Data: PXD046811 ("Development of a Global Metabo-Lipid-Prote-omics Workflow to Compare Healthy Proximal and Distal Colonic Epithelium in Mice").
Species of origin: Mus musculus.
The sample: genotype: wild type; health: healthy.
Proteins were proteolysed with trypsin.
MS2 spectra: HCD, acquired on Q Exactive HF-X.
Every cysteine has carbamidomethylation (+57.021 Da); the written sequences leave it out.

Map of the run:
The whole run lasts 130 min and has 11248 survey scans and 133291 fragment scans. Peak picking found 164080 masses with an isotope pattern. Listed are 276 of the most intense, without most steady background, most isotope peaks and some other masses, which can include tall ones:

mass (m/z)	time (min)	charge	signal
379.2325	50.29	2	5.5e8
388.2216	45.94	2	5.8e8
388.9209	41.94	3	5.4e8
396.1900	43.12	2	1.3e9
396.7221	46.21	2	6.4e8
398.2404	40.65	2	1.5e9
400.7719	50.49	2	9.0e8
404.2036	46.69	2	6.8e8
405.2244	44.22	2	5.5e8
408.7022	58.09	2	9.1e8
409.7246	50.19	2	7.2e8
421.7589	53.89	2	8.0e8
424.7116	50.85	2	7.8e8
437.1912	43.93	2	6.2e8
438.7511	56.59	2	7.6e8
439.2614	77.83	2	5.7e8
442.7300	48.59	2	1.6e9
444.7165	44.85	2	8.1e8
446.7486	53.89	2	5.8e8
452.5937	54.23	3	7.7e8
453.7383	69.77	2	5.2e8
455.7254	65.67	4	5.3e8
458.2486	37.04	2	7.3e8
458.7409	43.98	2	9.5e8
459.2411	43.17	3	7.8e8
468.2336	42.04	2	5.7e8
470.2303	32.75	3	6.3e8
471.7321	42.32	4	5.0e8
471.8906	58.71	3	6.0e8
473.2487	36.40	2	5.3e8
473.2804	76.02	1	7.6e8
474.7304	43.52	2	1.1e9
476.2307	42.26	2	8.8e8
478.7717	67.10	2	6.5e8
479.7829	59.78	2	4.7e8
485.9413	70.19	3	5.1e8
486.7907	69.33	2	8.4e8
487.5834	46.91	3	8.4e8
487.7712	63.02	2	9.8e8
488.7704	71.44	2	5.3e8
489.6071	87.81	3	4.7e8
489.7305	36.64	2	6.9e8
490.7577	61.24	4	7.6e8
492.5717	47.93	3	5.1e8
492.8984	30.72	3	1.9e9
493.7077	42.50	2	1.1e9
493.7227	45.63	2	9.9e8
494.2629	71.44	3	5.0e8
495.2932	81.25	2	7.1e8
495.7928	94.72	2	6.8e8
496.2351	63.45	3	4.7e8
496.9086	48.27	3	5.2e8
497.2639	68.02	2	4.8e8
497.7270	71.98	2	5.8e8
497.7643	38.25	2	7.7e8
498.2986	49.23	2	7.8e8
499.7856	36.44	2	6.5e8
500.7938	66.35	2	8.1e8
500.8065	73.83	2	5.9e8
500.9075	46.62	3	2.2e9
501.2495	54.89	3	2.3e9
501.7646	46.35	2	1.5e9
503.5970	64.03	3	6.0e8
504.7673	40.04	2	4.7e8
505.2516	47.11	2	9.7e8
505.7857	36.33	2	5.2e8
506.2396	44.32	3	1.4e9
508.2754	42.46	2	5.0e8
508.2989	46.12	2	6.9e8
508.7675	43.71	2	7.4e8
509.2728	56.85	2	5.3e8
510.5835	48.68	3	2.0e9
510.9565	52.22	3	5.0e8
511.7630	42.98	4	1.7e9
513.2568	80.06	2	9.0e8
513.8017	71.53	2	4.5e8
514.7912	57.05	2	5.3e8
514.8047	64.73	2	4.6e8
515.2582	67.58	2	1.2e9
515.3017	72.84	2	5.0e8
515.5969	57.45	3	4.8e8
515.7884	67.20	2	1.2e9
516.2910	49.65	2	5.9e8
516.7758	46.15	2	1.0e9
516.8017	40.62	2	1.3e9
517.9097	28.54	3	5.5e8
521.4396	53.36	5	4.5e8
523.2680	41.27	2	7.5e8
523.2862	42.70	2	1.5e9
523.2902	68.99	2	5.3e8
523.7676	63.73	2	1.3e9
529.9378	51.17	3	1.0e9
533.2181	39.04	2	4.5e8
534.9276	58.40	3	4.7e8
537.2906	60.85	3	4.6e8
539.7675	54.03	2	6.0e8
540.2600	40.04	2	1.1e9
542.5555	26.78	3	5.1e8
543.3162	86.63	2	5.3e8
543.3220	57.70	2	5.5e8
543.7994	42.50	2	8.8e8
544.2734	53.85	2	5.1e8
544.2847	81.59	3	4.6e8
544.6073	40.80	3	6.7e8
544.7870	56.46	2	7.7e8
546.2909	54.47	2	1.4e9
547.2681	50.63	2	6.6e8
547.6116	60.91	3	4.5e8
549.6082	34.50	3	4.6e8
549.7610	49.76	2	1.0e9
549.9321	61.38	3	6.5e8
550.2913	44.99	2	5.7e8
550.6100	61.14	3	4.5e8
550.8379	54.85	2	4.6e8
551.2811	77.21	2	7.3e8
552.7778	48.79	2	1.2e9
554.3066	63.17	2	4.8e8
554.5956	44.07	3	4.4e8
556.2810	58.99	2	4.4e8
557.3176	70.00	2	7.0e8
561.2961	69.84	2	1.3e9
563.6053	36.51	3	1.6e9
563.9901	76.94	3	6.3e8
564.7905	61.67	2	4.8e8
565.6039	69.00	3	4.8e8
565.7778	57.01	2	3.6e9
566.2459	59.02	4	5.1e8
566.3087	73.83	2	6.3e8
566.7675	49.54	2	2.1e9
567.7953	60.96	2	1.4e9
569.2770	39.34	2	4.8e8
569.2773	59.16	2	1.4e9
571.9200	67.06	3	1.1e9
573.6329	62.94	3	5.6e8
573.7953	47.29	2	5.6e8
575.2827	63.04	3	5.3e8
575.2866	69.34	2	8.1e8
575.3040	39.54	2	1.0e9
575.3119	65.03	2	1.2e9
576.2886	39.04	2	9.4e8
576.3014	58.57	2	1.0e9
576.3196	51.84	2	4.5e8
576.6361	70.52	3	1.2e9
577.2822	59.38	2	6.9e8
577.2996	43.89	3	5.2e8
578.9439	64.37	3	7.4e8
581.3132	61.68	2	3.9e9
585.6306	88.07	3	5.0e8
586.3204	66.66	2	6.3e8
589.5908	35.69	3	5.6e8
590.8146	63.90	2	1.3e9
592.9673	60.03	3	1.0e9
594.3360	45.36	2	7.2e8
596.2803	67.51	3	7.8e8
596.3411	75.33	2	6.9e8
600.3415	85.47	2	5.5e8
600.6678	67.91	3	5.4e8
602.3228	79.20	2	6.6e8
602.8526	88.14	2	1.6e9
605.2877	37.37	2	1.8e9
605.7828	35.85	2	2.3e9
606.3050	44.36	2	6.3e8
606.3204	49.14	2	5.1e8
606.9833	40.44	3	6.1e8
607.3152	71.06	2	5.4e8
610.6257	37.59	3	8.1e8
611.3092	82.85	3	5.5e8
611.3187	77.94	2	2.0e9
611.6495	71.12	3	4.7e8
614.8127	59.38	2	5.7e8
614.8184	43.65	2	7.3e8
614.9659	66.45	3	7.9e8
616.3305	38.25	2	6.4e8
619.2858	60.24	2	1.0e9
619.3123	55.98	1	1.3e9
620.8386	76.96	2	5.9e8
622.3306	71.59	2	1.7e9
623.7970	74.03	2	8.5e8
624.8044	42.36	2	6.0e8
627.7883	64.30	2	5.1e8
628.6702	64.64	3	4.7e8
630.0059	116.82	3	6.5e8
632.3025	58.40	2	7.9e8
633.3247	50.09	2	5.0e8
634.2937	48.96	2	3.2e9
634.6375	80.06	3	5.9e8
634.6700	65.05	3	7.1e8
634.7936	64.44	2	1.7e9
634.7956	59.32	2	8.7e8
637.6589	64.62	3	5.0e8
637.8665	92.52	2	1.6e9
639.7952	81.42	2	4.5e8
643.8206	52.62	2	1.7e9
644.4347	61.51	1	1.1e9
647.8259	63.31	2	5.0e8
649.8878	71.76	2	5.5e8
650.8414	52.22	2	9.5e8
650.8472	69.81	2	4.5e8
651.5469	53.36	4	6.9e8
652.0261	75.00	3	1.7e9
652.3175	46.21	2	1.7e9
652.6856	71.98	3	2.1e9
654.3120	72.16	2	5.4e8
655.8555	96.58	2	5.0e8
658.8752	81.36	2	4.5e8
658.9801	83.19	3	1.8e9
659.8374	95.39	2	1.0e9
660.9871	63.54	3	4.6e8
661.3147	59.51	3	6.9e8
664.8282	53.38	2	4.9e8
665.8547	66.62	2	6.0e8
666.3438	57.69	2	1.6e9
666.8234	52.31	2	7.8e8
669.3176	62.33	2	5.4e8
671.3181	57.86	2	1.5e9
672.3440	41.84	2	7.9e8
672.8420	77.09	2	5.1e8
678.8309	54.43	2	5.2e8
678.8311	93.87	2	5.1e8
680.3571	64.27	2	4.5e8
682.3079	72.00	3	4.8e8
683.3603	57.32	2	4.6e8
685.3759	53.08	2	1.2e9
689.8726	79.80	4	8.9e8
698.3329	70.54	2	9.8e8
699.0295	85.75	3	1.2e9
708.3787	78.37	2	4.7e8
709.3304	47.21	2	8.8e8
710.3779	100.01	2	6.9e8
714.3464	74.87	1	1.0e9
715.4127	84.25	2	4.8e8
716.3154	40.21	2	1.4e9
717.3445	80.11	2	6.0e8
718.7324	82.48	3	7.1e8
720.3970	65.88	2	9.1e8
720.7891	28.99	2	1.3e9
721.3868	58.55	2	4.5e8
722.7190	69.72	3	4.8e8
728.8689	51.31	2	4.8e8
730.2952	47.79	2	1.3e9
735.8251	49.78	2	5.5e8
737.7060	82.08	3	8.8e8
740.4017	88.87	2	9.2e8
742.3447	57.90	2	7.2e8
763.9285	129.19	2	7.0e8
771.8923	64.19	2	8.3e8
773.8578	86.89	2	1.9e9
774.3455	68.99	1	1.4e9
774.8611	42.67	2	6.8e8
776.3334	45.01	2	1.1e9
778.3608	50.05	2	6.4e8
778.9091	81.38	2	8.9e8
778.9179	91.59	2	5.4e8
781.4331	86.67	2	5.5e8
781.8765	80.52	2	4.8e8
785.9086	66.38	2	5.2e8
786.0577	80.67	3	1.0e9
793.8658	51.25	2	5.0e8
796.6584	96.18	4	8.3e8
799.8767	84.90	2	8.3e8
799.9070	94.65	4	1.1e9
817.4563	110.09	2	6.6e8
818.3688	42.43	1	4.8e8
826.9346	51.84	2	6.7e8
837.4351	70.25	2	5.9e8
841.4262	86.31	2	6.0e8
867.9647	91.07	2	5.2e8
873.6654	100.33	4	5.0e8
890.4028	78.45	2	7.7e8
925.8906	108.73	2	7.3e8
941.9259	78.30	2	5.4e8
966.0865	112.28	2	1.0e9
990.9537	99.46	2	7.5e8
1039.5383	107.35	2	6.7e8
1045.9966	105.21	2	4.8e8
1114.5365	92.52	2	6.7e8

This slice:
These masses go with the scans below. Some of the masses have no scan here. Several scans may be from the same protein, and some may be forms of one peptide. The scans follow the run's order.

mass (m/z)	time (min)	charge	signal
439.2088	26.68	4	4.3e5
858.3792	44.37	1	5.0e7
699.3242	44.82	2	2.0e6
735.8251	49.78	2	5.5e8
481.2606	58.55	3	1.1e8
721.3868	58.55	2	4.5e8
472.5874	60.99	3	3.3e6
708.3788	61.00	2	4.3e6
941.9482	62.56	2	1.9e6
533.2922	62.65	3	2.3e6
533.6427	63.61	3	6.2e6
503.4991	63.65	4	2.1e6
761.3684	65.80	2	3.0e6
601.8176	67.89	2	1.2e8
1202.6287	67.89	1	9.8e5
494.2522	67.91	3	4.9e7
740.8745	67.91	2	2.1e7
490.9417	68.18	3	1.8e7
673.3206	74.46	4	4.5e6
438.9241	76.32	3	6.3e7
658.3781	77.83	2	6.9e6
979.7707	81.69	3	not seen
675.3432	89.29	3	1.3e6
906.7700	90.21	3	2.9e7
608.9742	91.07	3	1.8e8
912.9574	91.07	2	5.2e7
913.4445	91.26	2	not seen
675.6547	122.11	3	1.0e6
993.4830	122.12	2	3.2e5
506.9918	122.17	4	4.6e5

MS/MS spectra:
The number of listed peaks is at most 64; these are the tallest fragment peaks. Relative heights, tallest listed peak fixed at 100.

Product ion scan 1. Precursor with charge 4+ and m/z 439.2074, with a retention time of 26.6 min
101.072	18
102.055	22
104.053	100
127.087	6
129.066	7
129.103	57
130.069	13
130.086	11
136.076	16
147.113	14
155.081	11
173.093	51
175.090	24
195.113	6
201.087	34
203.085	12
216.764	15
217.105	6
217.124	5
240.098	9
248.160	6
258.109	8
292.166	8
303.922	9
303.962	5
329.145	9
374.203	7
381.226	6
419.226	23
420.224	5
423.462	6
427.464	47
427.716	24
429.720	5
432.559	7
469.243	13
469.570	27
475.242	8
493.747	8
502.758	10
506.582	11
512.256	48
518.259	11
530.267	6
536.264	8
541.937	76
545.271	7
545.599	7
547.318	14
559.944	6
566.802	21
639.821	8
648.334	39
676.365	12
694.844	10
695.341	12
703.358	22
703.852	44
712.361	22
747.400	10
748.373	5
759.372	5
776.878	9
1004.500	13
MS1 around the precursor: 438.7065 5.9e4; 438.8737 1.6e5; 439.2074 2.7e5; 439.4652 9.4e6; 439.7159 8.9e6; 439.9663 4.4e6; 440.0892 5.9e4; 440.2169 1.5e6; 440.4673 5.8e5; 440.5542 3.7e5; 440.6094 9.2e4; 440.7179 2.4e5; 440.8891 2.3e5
Peak labels: none
What it could be: no reliable match

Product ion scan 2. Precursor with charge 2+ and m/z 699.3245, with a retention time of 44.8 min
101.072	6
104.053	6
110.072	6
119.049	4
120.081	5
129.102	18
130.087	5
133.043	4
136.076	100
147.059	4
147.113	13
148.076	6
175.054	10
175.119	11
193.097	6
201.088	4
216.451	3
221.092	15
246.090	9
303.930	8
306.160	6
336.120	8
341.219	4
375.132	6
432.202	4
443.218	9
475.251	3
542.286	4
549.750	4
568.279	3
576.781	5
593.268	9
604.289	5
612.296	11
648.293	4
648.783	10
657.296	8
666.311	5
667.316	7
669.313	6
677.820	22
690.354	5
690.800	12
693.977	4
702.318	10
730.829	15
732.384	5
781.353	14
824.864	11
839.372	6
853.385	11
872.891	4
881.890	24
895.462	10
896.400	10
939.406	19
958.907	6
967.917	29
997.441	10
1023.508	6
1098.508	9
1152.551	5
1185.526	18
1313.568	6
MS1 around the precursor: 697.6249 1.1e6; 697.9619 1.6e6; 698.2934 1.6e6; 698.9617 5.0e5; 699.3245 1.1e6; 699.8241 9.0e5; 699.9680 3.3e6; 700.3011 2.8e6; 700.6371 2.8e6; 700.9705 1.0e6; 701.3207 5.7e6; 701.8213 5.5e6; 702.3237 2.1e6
Peak labels: 147.11 = y1 +K; 475.25 = y4 +QAE; 604.29 = y5 +E; 732.38 = y6 +K; 895.46 = y7 +Y; 1023.51 = y8 +Q; 1152.55 = y9 +E; 576.78 = y9 2+; 612.30 = y10 2+ +A; 175.05 = b1 +[+43.0058]-M; 246.09 = b2 +A; 375.13 = b3 +E; 129.10 = y1-H2O; 130.09 = y1-NH3; 147.06 = a1; 690.80 = parent-NH3 2+; 101.07 = imm(Q); 104.05 = imm(M); 136.08 = imm(Y)
What it could be:
1. [+43.0058]-MAEQYKEQAEK, good
Source protein: Myosin-11 (Myh11, O08638)

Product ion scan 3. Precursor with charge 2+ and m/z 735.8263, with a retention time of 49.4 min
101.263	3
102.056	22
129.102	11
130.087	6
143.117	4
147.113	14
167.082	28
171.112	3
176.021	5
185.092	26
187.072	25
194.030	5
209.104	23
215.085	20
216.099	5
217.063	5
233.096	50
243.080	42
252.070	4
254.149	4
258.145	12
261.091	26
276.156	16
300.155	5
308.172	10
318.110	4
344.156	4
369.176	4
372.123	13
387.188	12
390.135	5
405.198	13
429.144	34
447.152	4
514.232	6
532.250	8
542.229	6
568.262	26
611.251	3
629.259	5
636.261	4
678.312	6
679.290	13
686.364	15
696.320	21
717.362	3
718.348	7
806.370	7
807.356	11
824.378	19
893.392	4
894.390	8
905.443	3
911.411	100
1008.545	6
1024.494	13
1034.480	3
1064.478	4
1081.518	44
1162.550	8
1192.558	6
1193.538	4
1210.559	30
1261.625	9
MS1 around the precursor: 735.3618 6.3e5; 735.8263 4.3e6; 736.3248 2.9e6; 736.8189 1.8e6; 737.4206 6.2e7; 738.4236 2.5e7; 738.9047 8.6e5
Peak labels: 147.11 = y1 +K; 276.16 = y2 +E; 405.20 = y3 +E; 568.26 = y4 +Y; 696.32 = y5 +Q; 824.38 = y6 +Q; 911.41 = y7 +S; 1024.49 = y8 +L; 1081.52 = y9 +G; 1210.56 = y10 +E; 261.09 = b2 +EM; 390.14 = b3 +E; 447.15 = b4 +G; 129.10 = y1-H2O; 130.09 = y1-NH3; 258.15 = y2-H2O; 387.19 = y3-H2O; 678.31 = y5-H2O; 679.29 = y5-NH3; 806.37 = y6-H2O; 807.36 = y6-NH3; 893.39 = y7-H2O; 894.39 = y7-NH3; 1192.56 = y10-H2O; 1193.54 = y10-NH3; 243.08 = b2-H2O; 372.12 = b3-H2O; 429.14 = b4-H2O; 542.23 = b5-H2O; 629.26 = b6-H2O; 102.06 = a1; 233.10 = a2; 143.12 = internal GL-CO; 171.11 = internal GL; 187.07 = internal EG; 216.10 = internal SQ; 300.16 = internal EGL; 318.11 = internal MEG; 344.16 = internal SQQ
What it could be:
1. EMEGLSQQYEEK, firm
Source protein: Myosin-11 (Myh11, O08638)

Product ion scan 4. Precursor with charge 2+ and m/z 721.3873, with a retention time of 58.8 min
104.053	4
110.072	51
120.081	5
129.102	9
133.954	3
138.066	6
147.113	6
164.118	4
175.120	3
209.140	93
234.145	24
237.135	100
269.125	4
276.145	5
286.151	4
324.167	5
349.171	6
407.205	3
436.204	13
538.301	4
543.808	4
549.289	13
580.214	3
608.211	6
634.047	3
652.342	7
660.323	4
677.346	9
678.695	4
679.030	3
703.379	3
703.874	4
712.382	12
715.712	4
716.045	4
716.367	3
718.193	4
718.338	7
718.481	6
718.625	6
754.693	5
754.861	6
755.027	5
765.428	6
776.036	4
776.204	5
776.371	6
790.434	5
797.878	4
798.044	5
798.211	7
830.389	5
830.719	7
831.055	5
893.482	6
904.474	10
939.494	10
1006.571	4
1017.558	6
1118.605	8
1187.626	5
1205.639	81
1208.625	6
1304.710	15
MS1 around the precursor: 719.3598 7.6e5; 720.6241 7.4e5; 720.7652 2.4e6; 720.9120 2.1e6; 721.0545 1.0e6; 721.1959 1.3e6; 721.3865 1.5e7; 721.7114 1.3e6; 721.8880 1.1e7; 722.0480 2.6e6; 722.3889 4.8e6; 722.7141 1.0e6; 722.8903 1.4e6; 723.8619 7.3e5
Peak labels: 147.11 = y1 +K; 234.15 = y2 +S; 349.17 = y3 +D; 436.20 = y4 +S; 549.29 = y5 +L; 677.35 = y6 +Q; 790.43 = y7 +I; 904.47 = y8 +N; 1017.56 = y9 +L; 1118.61 = y10 +T; 1205.64 = y11 +S; 1304.71 = y12 +V; 237.14 = b2 +HV; 324.17 = b3 +S; 538.30 = b5 +TL; 652.34 = b6 +N; 765.43 = b7 +I; 893.48 = b8 +Q; 1006.57 = b9 +L; 1208.63 = b11 +SD; 129.10 = y1-H2O; 660.32 = y6-NH3; 1187.63 = y11-H2O; 407.21 = b4-H2O; 209.14 = a2; 712.38 = parent-H2O 2+; 110.07 = imm(H)
What it could be:
1. HVSTLNIQLSDSK, firm
Source protein: Myosin-11 (Myh11, O08638)

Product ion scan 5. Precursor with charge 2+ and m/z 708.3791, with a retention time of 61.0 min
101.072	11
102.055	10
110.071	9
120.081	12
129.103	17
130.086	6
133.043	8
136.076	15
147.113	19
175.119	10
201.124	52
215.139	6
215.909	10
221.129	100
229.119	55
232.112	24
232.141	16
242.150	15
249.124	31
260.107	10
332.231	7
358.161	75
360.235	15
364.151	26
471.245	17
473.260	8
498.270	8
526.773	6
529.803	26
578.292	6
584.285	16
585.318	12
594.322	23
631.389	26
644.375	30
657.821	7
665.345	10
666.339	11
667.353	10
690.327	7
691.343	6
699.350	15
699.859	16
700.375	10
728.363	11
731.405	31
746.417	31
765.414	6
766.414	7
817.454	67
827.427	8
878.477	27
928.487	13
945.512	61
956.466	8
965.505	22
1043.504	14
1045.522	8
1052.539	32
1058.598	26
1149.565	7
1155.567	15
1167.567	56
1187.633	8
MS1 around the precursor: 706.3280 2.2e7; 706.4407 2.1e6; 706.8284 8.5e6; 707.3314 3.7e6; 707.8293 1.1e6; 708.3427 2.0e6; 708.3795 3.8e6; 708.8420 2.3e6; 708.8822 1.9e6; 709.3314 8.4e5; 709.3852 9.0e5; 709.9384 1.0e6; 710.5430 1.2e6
Peak labels: 175.12 = y1 +R; 232.14 = y2 +G; 360.24 = y3 +K; 631.39 = y6 +SAI; 746.42 = y7 +D; 817.45 = y8 +A; 945.51 = y9 +Q; 473.26 = y9 2+; 1058.60 = y10 +L; 529.80 = y10 2+; 1187.63 = y11 +E; 594.32 = y11 2+; 229.12 = b2 +DL; 358.16 = b3 +E; 471.25 = b4 +L; 928.49 = y9-NH3; 585.32 = y11-H2O 2+; 201.12 = a2; 699.86 = parent-NH3 2+; 242.15 = internal LQ; 101.07 = imm(Q); 102.06 = imm(E)
What it could be:
1. DLELQADSAIKGR, firm
Source protein: Myosin-11 (Myh11, O08638)

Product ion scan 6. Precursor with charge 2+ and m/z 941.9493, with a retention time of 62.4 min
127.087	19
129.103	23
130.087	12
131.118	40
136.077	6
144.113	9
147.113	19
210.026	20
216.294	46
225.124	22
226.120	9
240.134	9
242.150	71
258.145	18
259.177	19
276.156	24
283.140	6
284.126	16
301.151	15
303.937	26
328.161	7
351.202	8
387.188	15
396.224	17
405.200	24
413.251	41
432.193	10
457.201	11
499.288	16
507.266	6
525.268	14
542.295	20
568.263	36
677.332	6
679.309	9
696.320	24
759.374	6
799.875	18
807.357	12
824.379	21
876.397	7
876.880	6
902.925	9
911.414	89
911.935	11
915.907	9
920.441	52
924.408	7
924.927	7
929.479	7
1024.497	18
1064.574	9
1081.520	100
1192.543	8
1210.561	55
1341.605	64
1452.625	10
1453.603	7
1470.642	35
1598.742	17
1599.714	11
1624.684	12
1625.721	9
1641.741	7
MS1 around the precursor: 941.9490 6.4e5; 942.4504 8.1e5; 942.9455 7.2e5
Against scan 3, the neutral mass is about 412.25 Da heavier. Shared peaks include that scan's y3, y4, y5, y6, y7, y8, y9 and y10.
Peak labels: 147.11 = y1 +K; 276.16 = y2 +E; 405.20 = y3 +E; 568.26 = y4 +Y; 696.32 = y5 +Q; 824.38 = y6 +Q; 911.41 = y7 +S; 1024.50 = y8 +L; 1081.52 = y9 +G; 1210.56 = y10 +E; 1341.61 = y11 +M; 1470.64 = y12 +E; 1641.74 = y13 +K[+43.0058]; 242.15 = b2 +LQ; 413.25 = b3 +K[+43.0058]; 542.30 = b4 +E; 129.10 = y1-H2O; 130.09 = y1-NH3; 258.15 = y2-H2O; 387.19 = y3-H2O; 807.36 = y6-NH3; 1192.54 = y10-H2O; 1452.63 = y12-H2O; 876.40 = y14-H2O 2+; 225.12 = b2-NH3; 396.22 = b3-NH3; 525.27 = b4-NH3; 283.14 = internal K[+43.0058]E-H2O; 301.15 = internal K[+43.0058]E; 432.19 = internal K[+43.0058]EM; 136.08 = imm(Y)
What it could be:
1. LQK[+43.0058]EMEGLSQQYEEK, good
Source protein: Myosin-11 (Myh11, O08638)

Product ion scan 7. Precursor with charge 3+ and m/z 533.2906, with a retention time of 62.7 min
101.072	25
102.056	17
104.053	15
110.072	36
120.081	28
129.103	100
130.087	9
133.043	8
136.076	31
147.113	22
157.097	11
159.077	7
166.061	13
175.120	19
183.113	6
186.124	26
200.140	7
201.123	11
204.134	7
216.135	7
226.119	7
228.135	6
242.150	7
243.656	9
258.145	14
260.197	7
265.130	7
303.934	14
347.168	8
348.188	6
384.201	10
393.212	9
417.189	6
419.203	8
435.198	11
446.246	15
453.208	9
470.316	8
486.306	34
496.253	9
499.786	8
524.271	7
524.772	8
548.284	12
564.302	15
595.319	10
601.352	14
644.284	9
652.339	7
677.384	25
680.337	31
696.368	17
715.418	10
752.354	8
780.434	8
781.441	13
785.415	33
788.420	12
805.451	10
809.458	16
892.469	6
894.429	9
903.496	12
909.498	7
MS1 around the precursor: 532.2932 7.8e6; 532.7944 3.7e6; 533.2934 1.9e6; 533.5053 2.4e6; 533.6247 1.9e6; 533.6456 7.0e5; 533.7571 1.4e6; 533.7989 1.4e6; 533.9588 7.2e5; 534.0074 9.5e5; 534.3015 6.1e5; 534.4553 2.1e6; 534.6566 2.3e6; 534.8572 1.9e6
Peak labels: 147.11 = y1 +K; 564.30 = y5; 677.38 = y6 +L; 166.06 = b1 +[+27.9949]-H; 265.13 = b2 +V; 453.21 = b4 +ST; 680.34 = b6 +LN; 129.10 = y1-H2O; 130.09 = y1-NH3; 788.42 = y7-NH3; 435.20 = b4-H2O; 548.28 = b5-H2O; 652.34 = a6; 101.07 = imm(Q); 110.07 = imm(H)
What it could be:
1. [+27.9949]-HVSTLNIQLSDSKK, good
Source protein: Myosin-11 (Myh11, O08638)

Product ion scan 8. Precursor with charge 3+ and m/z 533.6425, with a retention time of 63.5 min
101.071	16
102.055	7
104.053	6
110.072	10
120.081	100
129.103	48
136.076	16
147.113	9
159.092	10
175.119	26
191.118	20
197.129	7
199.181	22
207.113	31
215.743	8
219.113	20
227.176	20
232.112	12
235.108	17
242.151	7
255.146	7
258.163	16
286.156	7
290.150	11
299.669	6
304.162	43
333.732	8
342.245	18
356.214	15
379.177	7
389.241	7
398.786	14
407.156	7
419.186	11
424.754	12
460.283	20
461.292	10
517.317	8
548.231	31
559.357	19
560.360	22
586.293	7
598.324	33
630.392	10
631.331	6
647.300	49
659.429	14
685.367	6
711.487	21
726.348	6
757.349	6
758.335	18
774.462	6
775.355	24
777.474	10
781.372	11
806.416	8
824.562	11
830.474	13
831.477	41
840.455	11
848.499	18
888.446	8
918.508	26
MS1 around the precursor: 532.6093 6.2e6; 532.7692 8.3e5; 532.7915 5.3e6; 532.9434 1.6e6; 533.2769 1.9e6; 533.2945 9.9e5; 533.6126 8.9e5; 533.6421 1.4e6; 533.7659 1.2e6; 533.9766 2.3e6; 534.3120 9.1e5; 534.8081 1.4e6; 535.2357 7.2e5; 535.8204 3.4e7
Peak labels: 175.12 = y1 +R; 304.16 = y2 +E; 419.19 = y3 +D; 548.23 = y4 +E; 647.30 = y5 +V; 775.36 = y6 +Q; 888.45 = y7 +L; 824.56 = b7; 757.35 = y6-H2O; 758.34 = y6-NH3; 379.18 = y6-H2O 2+; 101.07 = imm(Q); 102.06 = imm(E)
What it could be:
1. KLKEVLLQVEDER, firm
Source protein: Myosin-11 (Myh11, O08638)

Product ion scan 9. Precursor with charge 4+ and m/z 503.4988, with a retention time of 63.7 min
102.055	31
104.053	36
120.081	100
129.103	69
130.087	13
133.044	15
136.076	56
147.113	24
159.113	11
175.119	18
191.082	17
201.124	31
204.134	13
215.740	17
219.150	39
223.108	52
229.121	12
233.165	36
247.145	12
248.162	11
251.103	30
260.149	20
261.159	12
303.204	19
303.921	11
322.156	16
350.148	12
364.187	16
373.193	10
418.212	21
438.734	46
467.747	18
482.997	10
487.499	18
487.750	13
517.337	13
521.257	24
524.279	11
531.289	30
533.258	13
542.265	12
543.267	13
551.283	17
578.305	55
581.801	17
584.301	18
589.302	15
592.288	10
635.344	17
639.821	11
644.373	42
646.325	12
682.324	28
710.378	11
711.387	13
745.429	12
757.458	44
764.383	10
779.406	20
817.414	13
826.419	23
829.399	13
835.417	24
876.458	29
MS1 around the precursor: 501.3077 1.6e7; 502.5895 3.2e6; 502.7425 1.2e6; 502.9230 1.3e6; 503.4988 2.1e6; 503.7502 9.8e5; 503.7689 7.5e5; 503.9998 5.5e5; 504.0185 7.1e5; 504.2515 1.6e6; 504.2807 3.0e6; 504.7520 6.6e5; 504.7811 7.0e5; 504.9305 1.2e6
Peak labels: 147.11 = y1 +K; 204.13 = y2 +G; 303.20 = y3 +V; 533.26 = y5 +DD; 835.42 = y8 +SSK; 418.21 = y8 2+; 467.75 = y9 2+ +V; 581.80 = y11 2+ +DL; 646.33 = y12 2+ +E; 589.30 = b5; 129.10 = y1-H2O; 130.09 = y1-NH3; 817.41 = y8-H2O; 487.50 = parent-CH4SO 4+; 102.06 = imm(E); 104.05 = imm(M); 487.75 = parent-CH4SO 4+ isotope
What it could be:
1. M[+15.9949]LKAEMEDLVSSKDDVGK, fair
2. MLKAEM[+15.9949]EDLVSSKDDVGK, speculative
Source protein: Myosin-11 (Myh11, O08638)

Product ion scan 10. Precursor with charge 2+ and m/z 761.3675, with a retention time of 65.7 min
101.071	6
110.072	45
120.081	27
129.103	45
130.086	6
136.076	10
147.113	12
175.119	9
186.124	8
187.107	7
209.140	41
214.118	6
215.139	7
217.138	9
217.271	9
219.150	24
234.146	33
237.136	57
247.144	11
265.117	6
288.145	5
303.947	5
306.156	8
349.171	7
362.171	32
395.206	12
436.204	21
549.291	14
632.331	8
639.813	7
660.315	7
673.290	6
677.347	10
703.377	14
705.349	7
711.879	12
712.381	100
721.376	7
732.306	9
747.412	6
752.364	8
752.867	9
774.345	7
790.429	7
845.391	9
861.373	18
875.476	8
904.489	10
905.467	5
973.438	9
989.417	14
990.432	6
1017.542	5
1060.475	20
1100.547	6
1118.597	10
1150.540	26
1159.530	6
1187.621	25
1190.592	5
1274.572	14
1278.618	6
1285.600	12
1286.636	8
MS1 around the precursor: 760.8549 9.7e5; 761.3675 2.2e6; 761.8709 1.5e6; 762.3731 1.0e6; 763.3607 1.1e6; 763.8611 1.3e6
Compared with scan 4, the neutral mass is about 79.96 Da heavier. The peaks in common include that scan's y3, y4, y5, y6, y7, y8, y9 and y10. Moved by the same mass: that scan's b6 to 732.31, b7 to 845.39, b8 to 973.44, y11 to 1285.60.
Peak labels: 147.11 = y1 +K; 234.15 = y2 +S; 349.17 = y3 +D; 436.20 = y4 +S; 549.29 = y5 +L; 677.35 = y6 +Q; 790.43 = y7 +I; 904.49 = y8 +N; 1017.54 = y9 +L; 1118.60 = y10 +T; 1285.60 = y11 +S[+79.9663]; 237.14 = b2 +HV; 732.31 = b6; 845.39 = b7 +I; 973.44 = b8 +Q; 129.10 = y1-H2O; 130.09 = y1-NH3; 660.32 = y6-NH3; 1187.62 = y11-H3PO4; 306.16 = b3-H3PO4; 747.41 = b7-H3PO4; 875.48 = b8-H3PO4; 209.14 = a2; 712.38 = parent-H3PO4 2+; 752.36 = parent-H2O 2+; 752.87 = parent-NH3 2+; 215.14 = internal TL; 101.07 = imm(Q); 110.07 = imm(H)
What it could be:
1. HVS[+79.9663]TLNIQLSDSK, good
Source protein: Myosin-11 (Myh11, O08638)

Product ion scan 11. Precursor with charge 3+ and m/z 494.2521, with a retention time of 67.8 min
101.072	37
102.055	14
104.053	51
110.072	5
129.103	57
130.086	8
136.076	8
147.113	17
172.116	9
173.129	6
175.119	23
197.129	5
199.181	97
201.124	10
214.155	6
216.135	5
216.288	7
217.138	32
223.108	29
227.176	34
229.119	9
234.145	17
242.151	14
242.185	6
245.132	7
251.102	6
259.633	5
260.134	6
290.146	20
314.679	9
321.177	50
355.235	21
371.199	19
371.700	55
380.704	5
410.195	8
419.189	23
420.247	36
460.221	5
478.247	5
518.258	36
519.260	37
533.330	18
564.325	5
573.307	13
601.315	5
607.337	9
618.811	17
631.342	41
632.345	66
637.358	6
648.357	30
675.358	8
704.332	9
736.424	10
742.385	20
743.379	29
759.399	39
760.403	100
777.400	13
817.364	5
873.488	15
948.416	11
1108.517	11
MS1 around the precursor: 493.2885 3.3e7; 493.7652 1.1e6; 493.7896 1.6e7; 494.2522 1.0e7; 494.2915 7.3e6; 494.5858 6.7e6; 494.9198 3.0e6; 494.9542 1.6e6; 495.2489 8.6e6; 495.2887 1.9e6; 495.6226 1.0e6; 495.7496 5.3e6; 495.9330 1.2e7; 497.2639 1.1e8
Peak labels: 147.11 = y1 +K; 234.15 = y2 +S; 321.18 = y3 +S; 420.25 = y4 +V; 533.33 = y5 +L; 648.36 = y6 +D; 777.40 = y7 +E; 1108.52 = y10 +AEM; 618.81 = y11 2+ +K; 675.36 = y12 2+ +L; 245.13 = b2 +ML; 573.31 = b5 +KAE; 948.42 = b8 +MED; 129.10 = y1-H2O; 130.09 = y1-NH3; 216.14 = y2-H2O; 217.14 = a2; 460.22 = internal KAEM; 102.06 = imm(E); 104.05 = imm(M)
What it could be:
1. MLKAEMEDLVSSK, firm
Source protein: Myosin-11 (Myh11, O08638)
Another precursor seems to contribute: LLQLVEDR (2+, m/z 493.29): 175.12 = y1; 227.18 = b2; 290.15 = y2; 355.24 = b3; 419.19 = y3; 518.26 = y4; 631.34 = y5; 759.40 = y6

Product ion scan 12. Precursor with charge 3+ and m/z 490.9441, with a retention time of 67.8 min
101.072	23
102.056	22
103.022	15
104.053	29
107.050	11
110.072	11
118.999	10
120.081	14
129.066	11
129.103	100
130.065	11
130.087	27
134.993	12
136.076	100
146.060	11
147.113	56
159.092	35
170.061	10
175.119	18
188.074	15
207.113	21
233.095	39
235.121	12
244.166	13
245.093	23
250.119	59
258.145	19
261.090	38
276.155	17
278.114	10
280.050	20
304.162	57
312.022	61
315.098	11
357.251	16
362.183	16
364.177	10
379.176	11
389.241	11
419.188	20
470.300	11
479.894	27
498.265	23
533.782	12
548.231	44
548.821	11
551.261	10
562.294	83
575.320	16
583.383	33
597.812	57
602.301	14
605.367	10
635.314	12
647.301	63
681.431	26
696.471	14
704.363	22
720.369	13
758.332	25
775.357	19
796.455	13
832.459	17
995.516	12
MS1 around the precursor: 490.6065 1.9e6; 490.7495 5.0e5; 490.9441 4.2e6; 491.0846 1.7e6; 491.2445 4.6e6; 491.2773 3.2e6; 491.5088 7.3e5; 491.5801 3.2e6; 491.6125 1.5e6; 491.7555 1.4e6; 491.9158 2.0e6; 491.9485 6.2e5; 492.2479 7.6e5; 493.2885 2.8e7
Relative to scan 8, this peptide measures about 128.10 Da lighter. Recurring here: scan 8's y1, y2, y3, y4, y5 and y6. Shifted by that mass: that scan's b7 to 696.47 (b6 here).
Peak labels: 175.12 = y1 +R; 304.16 = y2 +E; 419.19 = y3 +D; 548.23 = y4 +E; 647.30 = y5 +V; 775.36 = y6 +Q; 470.30 = b4; 583.38 = b5 +L; 696.47 = b6 +L; 758.33 = y6-NH3; 379.18 = y6-H2O 2+; 101.07 = imm(Q); 102.06 = imm(E)
What it could be:
1. LKEVLLQVEDER, firm
Source protein: Myosin-11 (Myh11, O08638)
Another precursor seems to contribute: NYAGAYKEWLEK (3+, m/z 491.24): 147.11 = y1; 276.16 = y2; 278.11 = b2; 389.24 = y3; 575.32 = y4; 704.36 = y5; 832.46 = y6; 995.52 = y7

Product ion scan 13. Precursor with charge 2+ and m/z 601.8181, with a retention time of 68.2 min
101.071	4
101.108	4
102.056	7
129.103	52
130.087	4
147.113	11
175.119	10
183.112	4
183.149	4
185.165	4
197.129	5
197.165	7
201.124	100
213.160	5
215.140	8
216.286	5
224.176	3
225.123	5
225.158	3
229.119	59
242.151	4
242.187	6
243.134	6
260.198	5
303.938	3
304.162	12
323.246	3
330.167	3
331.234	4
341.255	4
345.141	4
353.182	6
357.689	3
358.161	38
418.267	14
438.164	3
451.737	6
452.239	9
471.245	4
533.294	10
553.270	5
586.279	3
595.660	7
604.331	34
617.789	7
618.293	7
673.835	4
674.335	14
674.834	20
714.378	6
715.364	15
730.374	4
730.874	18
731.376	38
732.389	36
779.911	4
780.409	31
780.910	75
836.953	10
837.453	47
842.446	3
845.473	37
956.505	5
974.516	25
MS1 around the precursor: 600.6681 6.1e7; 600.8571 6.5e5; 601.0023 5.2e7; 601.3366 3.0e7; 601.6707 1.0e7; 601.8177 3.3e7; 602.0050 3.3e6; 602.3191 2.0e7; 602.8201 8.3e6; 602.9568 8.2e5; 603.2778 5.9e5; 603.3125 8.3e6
Relative to scan 5, the neutral mass is about 213.12 Da lighter. Recurring here: that scan's b2, b3 and b4. Moved by the same mass: scan 5's y3 to 147.11 (y1 here), y6 to 418.27 (y4 here), y7 to 533.29 (y5 here), y8 to 604.33 (y6 here), y9 to 732.39 (y7 here).
Peak labels: 147.11 = y1 +K; 260.20 = y2 +I; 331.23 = y3 +A; 418.27 = y4 +S; 533.29 = y5 +D; 604.33 = y6 +A; 732.39 = y7 +Q; 845.47 = y8 +L; 974.52 = y9 +E; 229.12 = b2 +DL; 358.16 = b3 +E; 471.25 = b4 +L; 129.10 = y1-H2O; 130.09 = y1-NH3; 242.19 = y2-H2O; 714.38 = y7-H2O; 715.36 = y7-NH3; 357.69 = y7-H2O 2+; 956.51 = y9-H2O; 201.12 = a2; 330.17 = a3; 215.14 = internal LE-CO; 225.12 = internal LE-H2O; 242.15 = internal LQ; 243.13 = internal LE; 345.14 = internal ADSA; 101.07 = imm(Q); 101.11 = imm(K); 102.06 = imm(E)
What it could be:
1. DLELQADSAIK, firm
Source protein: Myosin-11 (Myh11, O08638)

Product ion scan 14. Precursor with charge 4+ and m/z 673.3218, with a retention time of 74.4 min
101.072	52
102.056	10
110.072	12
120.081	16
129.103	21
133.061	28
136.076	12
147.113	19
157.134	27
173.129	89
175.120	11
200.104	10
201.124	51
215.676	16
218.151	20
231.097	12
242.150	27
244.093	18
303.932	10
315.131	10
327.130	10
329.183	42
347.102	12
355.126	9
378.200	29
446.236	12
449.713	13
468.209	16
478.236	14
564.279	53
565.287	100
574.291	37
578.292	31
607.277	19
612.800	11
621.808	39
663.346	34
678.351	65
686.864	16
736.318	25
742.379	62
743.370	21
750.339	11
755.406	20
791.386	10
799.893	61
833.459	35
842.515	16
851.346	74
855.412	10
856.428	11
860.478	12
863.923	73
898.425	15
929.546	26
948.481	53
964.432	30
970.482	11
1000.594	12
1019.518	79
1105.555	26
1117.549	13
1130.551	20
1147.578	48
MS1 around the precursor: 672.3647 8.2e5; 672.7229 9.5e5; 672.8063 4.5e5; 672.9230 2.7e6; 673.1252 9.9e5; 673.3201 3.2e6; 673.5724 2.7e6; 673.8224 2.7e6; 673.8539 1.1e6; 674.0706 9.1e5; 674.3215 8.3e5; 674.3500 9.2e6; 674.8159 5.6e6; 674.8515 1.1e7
Peak labels: 147.11 = y1 +K; 218.15 = y2 +A; 478.24 = y4 +ME; 607.28 = y5 +E; 736.32 = y6 +E; 851.35 = y7 +D; 964.43 = y8 +L; 755.41 = b6; 578.29 = b9 2+ +ERN[+0.9840]; 621.81 = b10 2+ +S; 678.35 = b11 2+ +L; 742.38 = b12 2+ +Q; 799.89 = b13 2+ +D; 863.92 = b14 2+ +Q; 129.10 = y1-H2O; 201.12 = y2-NH3; 329.18 = y3-H2O; 612.80 = b10-H2O 2+; 791.39 = b13-NH3 2+; 855.41 = b14-NH3 2+; 101.07 = imm(Q); 102.06 = imm(E)
What it could be:
1. LRQLEDERN[+0.9840]SLQDQLDEEMEAK, good
Source protein: Myosin-11 (Myh11, O08638)

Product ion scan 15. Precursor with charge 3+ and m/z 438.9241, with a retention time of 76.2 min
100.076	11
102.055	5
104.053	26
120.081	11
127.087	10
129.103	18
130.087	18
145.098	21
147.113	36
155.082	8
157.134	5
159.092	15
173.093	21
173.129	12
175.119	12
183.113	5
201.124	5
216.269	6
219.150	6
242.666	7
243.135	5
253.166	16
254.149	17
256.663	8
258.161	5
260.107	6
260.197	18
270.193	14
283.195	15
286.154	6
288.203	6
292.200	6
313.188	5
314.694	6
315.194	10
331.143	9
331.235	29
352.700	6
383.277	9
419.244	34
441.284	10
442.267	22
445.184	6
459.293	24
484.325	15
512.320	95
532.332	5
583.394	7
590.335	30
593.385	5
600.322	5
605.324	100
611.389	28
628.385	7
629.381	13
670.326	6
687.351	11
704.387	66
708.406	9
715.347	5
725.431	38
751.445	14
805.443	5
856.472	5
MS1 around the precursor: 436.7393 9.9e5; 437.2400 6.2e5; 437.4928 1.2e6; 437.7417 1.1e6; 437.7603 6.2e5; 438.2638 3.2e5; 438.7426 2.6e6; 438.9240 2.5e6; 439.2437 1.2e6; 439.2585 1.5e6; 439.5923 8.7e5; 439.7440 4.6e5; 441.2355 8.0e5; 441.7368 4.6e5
Peak labels: 147.11 = y1 +K; 260.20 = y2 +L; 331.24 = y3 +A; 459.29 = y4 +Q; 590.34 = y5 +M; 270.19 = b2 +LR; 383.28 = b3 +L; 512.32 = b4 +E; 256.66 = b4 2+; 611.39 = b5 +V; 725.43 = b6 +N; 856.47 = b7 +M; 129.10 = y1-H2O; 130.09 = y1-NH3; 441.28 = y4-H2O; 442.27 = y4-NH3; 687.35 = y6-NH3; 253.17 = b2-NH3; 127.09 = b2-NH3 2+; 708.41 = b6-NH3; 484.33 = a4; 583.39 = a5; 243.14 = internal LE; 260.11 = internal MQ; 313.19 = internal QAL; 331.14 = internal MQA; 445.18 = internal NMQA; 102.06 = imm(E); 104.05 = imm(M)
What it could be:
1. LRLEVNMQALK, firm
Source protein: Myosin-11 (Myh11, O08638)

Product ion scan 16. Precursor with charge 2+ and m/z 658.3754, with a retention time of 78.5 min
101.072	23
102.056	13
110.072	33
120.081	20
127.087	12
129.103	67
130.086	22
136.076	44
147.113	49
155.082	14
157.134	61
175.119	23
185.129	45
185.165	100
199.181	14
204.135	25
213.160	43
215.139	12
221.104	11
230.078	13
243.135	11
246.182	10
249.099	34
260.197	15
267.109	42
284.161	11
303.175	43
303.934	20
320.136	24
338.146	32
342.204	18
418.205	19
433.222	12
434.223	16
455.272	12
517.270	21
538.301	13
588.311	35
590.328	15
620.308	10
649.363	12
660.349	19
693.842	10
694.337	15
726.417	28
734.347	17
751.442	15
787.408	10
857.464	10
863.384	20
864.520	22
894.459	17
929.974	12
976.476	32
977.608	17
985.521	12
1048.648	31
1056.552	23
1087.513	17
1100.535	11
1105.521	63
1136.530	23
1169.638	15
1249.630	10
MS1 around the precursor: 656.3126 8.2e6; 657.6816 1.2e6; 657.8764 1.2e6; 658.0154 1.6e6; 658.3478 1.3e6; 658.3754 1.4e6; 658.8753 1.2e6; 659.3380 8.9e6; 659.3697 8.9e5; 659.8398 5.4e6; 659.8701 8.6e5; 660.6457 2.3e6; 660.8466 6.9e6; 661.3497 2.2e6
Peak labels: 147.11 = y1 +K; 246.18 = y2 +V; 751.44 = y7; 864.52 = y8 +L; 977.61 = y9 +L; 1048.65 = y10 +A; 267.11 = b2 +EH; 338.15 = b3 +A; 129.10 = y1-H2O; 130.09 = y1-NH3; 249.10 = b2-H2O; 320.14 = b3-H2O; 433.22 = b4-H2O; 102.06 = a1; 649.36 = parent-NH3 2+; 110.07 = imm(H); 136.08 = imm(Y)
What it could be:
1. EHALLAYTLGVK at M+1, good
Source protein: Elongation factor 1-alpha 1 (Eef1a1, P10126) (or a close relative)

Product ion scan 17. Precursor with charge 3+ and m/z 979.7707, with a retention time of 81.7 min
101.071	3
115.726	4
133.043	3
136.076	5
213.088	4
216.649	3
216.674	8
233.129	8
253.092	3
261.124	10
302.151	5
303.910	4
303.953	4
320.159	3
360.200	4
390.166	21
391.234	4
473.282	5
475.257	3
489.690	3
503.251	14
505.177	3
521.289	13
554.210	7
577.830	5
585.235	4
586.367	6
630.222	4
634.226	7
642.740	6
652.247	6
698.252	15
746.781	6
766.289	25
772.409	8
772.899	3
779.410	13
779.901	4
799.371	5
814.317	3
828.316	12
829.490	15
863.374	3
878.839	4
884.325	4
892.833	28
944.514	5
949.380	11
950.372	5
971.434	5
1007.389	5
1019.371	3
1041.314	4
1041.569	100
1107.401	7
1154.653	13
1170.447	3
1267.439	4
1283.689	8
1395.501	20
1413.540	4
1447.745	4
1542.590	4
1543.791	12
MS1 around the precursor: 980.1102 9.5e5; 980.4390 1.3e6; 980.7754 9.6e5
Peak labels: 642.74 = y11 2+; 1413.54 = y12 +E; 1542.59 = y13 +E; 828.32 = y14 2+ +L; 892.83 = y15 2+ +E; 505.18 = y9-H2O 2+; 1267.44 = y11-NH3; 634.23 = y11-NH3 2+; 1395.50 = y12-H2O; 698.25 = y12-H2O 2+; 884.33 = y15-NH3 2+; 101.07 = imm(Q)
What it could be:
1. LEARIAQLEEELEEEQGN[+0.9840]M[+15.9949]EAMSDR, speculative
2. LEARIAQLEEELEEEQGN[+0.9840]MEAM[+15.9949]SDR, speculative
3. SSFSHHWRTHTGEKPYECKQCM[+15.9949]K, speculative
Source protein: Myosin-11 (Myh11, O08638), if the peptide is right

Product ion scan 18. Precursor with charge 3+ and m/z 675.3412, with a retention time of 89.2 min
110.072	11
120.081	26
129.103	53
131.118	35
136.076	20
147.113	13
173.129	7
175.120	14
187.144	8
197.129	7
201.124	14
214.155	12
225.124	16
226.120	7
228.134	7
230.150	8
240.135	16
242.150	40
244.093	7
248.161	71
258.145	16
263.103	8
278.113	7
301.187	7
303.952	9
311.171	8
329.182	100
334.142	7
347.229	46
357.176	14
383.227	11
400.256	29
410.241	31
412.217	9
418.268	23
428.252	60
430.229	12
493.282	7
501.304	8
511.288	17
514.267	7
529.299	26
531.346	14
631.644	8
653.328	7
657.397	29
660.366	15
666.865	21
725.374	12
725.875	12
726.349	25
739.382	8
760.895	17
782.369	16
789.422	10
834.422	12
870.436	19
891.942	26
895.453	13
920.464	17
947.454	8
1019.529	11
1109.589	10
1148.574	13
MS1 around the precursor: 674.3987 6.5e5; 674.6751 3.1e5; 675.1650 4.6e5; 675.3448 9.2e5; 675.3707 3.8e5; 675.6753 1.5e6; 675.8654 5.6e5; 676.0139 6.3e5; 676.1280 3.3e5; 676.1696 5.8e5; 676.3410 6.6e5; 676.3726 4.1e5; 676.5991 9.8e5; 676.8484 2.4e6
Peak labels: 175.12 = y1 +R; 531.35 = y4 +GK[+43.0058]K; 660.37 = y5 +E; 789.42 = y6 +E; 920.46 = y7 +M; 1019.53 = y8 +V; 1148.57 = y9 +E; 725.37 = y12 2+ +STI; 760.90 = y13 2+ +A; 834.42 = y14 2+ +F; 891.94 = y15 2+ +D; 242.15 = b2 +LQ; 357.18 = b3 +D; 947.45 = y16-NH3 2+; 225.12 = b2-NH3; 214.16 = a2; 329.18 = a3; 334.14 = internal DFA; 120.08 = imm(F); 725.88 = y12 2+ isotope
What it could be:
1. LQDFASTIEVMEEGK[+43.0058]KR, tentative
2. LQDFASTIEVMEEGKK[+43.0058]R, speculative
Source protein: Myosin-11 (Myh11, O08638)

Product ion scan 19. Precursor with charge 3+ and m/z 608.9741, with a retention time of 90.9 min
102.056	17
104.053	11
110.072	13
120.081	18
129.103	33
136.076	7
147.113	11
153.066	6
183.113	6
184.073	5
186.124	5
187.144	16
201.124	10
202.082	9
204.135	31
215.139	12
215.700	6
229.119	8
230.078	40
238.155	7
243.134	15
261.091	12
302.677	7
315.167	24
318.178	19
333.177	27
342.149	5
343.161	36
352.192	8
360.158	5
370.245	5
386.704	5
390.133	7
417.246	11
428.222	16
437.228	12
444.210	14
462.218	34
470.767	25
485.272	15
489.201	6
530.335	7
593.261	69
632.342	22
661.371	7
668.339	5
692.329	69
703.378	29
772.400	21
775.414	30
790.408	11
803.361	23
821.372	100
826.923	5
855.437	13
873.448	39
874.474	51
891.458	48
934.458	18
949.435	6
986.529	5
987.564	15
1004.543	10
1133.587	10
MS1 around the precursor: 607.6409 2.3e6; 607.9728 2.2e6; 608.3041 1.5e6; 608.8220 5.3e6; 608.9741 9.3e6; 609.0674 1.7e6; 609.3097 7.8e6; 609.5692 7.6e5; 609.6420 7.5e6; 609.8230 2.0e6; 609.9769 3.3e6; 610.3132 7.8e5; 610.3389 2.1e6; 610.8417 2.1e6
Peak labels: 147.11 = y1 +K; 204.14 = y2 +G; 333.18 = y3 +E; 462.22 = y4 +E; 593.26 = y5 +M; 692.33 = y6 +V; 821.37 = y7 +E; 934.46 = y8 +I; 370.25 = b3 +KLQ; 485.27 = b4 +D; 632.34 = b5 +F; 703.38 = b6 +A; 352.19 = b6 2+; 790.41 = b7 +S; 891.46 = b8 +T; 1004.54 = b9 +I; 1133.59 = b10 +E; 129.10 = y1-H2O; 186.12 = y2-H2O; 315.17 = y3-H2O; 444.21 = y4-H2O; 803.36 = y7-H2O; 772.40 = b7-H2O; 386.70 = b7-H2O 2+; 873.45 = b8-H2O; 437.23 = b8-H2O 2+; 986.53 = b9-H2O; 187.14 = internal TI-CO; 201.12 = internal EV-CO; 215.14 = internal TI; 229.12 = internal EV; 243.13 = internal IE; 261.09 = internal ME; 342.15 = internal EVM-H2O; 360.16 = internal EVM; 390.13 = internal MEE; 489.20 = internal EVME; 102.06 = imm(E); 104.05 = imm(M); 120.08 = imm(F)
What it could be:
1. KLQDFASTIEVMEEGK, firm
Source protein: Myosin-11 (Myh11, O08638)

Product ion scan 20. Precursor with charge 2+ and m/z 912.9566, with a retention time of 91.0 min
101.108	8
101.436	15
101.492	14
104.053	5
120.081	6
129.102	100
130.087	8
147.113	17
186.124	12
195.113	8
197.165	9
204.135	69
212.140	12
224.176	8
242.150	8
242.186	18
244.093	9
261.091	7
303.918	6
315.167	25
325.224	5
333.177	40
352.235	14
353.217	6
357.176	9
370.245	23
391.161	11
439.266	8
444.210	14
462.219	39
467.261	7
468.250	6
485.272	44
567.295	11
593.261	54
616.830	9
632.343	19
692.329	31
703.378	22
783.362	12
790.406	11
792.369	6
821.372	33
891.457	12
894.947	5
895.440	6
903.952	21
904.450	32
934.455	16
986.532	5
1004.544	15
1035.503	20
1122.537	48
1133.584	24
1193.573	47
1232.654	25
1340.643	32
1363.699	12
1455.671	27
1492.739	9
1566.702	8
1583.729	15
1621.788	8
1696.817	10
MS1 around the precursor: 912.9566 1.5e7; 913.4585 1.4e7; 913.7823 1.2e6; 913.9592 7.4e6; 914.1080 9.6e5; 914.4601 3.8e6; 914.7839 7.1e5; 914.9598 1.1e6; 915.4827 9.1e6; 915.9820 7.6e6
The same neutral mass as scan 19, at another charge and at about the same time. The peaks in common include that scan's y1, y2, y3, y4, y5, y6, y7 and y8.
Peak labels: 147.11 = y1 +K; 204.14 = y2 +G; 333.18 = y3 +E; 462.22 = y4 +E; 593.26 = y5 +M; 692.33 = y6 +V; 821.37 = y7 +E; 934.46 = y8 +I; 1035.50 = y9 +T; 1122.54 = y10 +S; 1193.57 = y11 +A; 1340.64 = y12 +F; 1455.67 = y13 +D; 1583.73 = y14 +Q; 792.37 = y14 2+; 1696.82 = y15 +L; 242.19 = b2 +KL; 370.25 = b3 +Q; 485.27 = b4 +D; 632.34 = b5 +F; 703.38 = b6 +A; 790.41 = b7 +S; 891.46 = b8 +T; 1004.54 = b9 +I; 1133.58 = b10 +E; 567.30 = b10 2+; 1232.65 = b11 +V; 616.83 = b11 2+; 1363.70 = b12 +M; 1492.74 = b13 +E; 1621.79 = b14 +E; 129.10 = y1-H2O; 130.09 = y1-NH3; 186.12 = y2-H2O; 315.17 = y3-H2O; 444.21 = y4-H2O; 1566.70 = y14-NH3; 783.36 = y14-H2O 2+; 224.18 = b2-H2O; 352.24 = b3-H2O; 353.22 = b3-NH3; 467.26 = b4-H2O; 468.25 = b4-NH3; 986.53 = b9-H2O; 101.11 = a1; 903.95 = parent-H2O 2+; 904.45 = parent-NH3 2+; 242.15 = internal LQ; 244.09 = internal QD; 261.09 = internal ME; 357.18 = internal LQD; 391.16 = internal QDF; 104.05 = imm(M); 120.08 = imm(F)
What it could be:
1. KLQDFASTIEVMEEGK, firm
Source protein: Myosin-11 (Myh11, O08638)

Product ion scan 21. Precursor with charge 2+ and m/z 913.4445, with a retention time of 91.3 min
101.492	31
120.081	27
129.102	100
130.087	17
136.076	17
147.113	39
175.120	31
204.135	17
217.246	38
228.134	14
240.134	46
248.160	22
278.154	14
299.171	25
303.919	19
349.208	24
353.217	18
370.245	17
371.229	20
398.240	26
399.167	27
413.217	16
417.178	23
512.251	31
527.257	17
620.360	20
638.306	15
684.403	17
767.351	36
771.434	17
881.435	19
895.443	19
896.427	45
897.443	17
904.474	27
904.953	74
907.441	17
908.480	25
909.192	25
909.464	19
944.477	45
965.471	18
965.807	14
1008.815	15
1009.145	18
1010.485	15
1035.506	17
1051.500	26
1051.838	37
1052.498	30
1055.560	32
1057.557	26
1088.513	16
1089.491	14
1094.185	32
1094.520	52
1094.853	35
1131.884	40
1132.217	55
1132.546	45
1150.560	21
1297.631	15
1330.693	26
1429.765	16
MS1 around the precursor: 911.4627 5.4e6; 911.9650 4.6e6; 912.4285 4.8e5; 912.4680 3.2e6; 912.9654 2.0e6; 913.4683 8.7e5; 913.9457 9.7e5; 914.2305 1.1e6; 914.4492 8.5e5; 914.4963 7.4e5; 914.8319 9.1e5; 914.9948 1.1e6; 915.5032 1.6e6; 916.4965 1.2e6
Peak labels: 147.11 = y1 +K; 204.14 = y2 +G; 1035.51 = y9; 371.23 = b3 +KLQ[+0.9840]; 129.10 = y1-H2O; 130.09 = y1-NH3; 353.22 = b3-H2O; 904.95 = parent-NH3 2+; 120.08 = imm(F)
What it could be:
1. KLQ[+0.9840]DFASTIEVMEEGK, speculative
2. KLQDFASTIEVMEEGK at M+1, speculative
Source protein: Myosin-11 (Myh11, O08638), if the peptide is right

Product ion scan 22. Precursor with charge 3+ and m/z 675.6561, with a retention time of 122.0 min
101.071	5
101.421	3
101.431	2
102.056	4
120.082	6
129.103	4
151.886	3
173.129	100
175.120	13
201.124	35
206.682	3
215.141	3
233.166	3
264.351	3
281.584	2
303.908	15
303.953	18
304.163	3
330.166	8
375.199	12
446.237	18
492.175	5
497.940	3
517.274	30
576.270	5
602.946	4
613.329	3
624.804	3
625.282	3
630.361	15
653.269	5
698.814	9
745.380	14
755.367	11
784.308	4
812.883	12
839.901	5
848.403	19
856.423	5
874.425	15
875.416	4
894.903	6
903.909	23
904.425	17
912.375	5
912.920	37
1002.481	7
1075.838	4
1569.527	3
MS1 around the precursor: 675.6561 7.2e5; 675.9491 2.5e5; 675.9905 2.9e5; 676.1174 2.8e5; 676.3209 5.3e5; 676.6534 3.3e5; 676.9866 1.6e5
Peak labels: 175.12 = y1 +R; 304.16 = y2 +E; 375.20 = y3 +A; 446.24 = y4 +A; 517.27 = y5 +A; 630.36 = y6 +L; 745.38 = y7 +D; 874.43 = y8 +E; 1002.48 = y9 +Q; 812.88 = y14 2+; 848.40 = y15 2+ +A; 912.92 = y16 2+ +E; 201.12 = b2 +SL; 330.17 = b3 +E; 613.33 = y6-NH3; 856.42 = y8-H2O; 839.90 = y15-NH3 2+; 903.91 = y16-H2O 2+; 904.43 = y16-NH3 2+; 173.13 = a2; 101.07 = imm(Q); 102.06 = imm(E)
What it could be:
1. SLEADLMQLQEDLAAAER, carrying a sodium ion in place of a proton (+21.982 Da) at an undetermined site, good
Source protein: Myosin-11 (Myh11, O08638)

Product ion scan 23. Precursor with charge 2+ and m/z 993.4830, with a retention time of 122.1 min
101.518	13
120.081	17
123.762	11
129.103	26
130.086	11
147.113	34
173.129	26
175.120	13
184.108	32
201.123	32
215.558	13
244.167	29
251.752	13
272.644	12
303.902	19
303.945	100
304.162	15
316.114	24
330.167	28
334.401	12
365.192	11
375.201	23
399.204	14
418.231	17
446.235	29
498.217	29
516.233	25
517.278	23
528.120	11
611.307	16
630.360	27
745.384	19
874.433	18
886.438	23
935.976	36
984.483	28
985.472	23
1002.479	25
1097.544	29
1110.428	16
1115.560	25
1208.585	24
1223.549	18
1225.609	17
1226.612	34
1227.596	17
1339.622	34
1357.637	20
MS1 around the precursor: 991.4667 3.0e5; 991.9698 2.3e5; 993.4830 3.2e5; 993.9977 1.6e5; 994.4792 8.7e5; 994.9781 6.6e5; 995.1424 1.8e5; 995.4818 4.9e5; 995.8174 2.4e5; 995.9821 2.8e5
Relative to scan 22, this peptide measures about 39.00 Da lighter. Recurring here: scan 22's y2, y3, y4, y5, y6, y7, y8 and y9.
Peak labels: 175.12 = y1 +R; 304.16 = y2 +E; 375.20 = y3 +A; 446.24 = y4 +A; 517.28 = y5 +A; 630.36 = y6 +L; 745.38 = y7 +D; 874.43 = y8 +E; 1002.48 = y9 +Q; 1115.56 = y10 +L; 1226.61 = y11 +Q[-17.0265]; 1357.64 = y12 +M; 201.12 = b2 +SL; 330.17 = b3 +E; 516.23 = b5 +AD; 984.48 = b9; 985.47 = y9-NH3; 1097.54 = y10-H2O; 1208.59 = y11-H2O; 1339.62 = y12-H2O; 498.22 = b5-H2O; 611.31 = b6-H2O; 1223.55 = b11-H2O; 173.13 = a2; 316.11 = internal EAD
What it could be:
1. SLEADLMQ[-17.0265]LQEDLAAAER, fair
Source protein: Myosin-11 (Myh11, O08638), if the peptide is right

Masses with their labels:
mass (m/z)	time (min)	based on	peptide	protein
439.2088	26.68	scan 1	not assigned	-
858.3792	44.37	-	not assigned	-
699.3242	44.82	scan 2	[+43.0058]-MAEQYKEQAEK	Myh11
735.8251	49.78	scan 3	EMEGLSQQYEEK	Myh11
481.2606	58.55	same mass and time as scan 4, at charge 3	HVSTLNIQLSDSK	Myh11
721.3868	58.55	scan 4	HVSTLNIQLSDSK	Myh11
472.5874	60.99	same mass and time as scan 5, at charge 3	DLELQADSAIKGR	Myh11
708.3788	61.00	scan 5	DLELQADSAIKGR	Myh11
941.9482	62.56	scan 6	LQK[+43.0058]EMEGLSQQYEEK	Myh11
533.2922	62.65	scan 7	[+27.9949]-HVSTLNIQLSDSKK	Myh11
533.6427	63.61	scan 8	KLKEVLLQVEDER	Myh11
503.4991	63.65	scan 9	M[+15.9949]LKAEMEDLVSSKDDVGK (site uncertain)	Myh11
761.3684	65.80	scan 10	HVS[+79.9663]TLNIQLSDSK	Myh11
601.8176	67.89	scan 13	DLELQADSAIK	Myh11
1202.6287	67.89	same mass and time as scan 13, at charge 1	DLELQADSAIK	Myh11
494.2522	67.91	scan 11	MLKAEMEDLVSSK	Myh11
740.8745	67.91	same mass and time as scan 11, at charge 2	MLKAEMEDLVSSK	Myh11
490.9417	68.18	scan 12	LKEVLLQVEDER	Myh11
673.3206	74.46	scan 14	LRQLEDERN[+0.9840]SLQDQLDEEMEAK	Myh11
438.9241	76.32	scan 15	LRLEVNMQALK	Myh11
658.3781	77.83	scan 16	EHALLAYTLGVK at M+1	Eef1a1 (or a close relative)
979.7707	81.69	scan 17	LEARIAQLEEELEEEQGN[+0.9840]M[+15.9949]EAMSDR (only a guess)	Myh11, if the peptide is right
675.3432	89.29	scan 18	LQDFASTIEVMEEGK[+43.0058]KR (site uncertain)	Myh11
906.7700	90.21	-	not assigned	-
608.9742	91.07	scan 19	KLQDFASTIEVMEEGK	Myh11
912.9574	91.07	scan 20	KLQDFASTIEVMEEGK	Myh11
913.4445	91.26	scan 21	KLQ[+0.9840]DFASTIEVMEEGK (only a guess)	Myh11, if the peptide is right
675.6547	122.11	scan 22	SLEADLMQLQEDLAAAER + a sodium ion in place of a proton (+21.982 Da) (site open)	Myh11
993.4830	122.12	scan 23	SLEADLMQ[-17.0265]LQEDLAAAER (uncertain)	Myh11, if the peptide is right
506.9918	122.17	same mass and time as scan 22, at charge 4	SLEADLMQLQEDLAAAER with a sodium ion in place of a proton (+21.982 Da); the site is not settled	Myh11

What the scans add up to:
- Scans 2, 3, 4, 5, 6, 7, 8, 9, 10, 11, 12, 13, 14, 15, 18, 19, 20 and 22: 16 peptides of Myosin-11 (Myh11, O08638). These scans cover residues 1338-1359, 1365-1411, 1508-1525, 1563-1573, 1628-1640, 1684-1701, 1850-1862 and 1864-1874 of its 1972 residues. Scans 17, 21 and 23 may belong here too.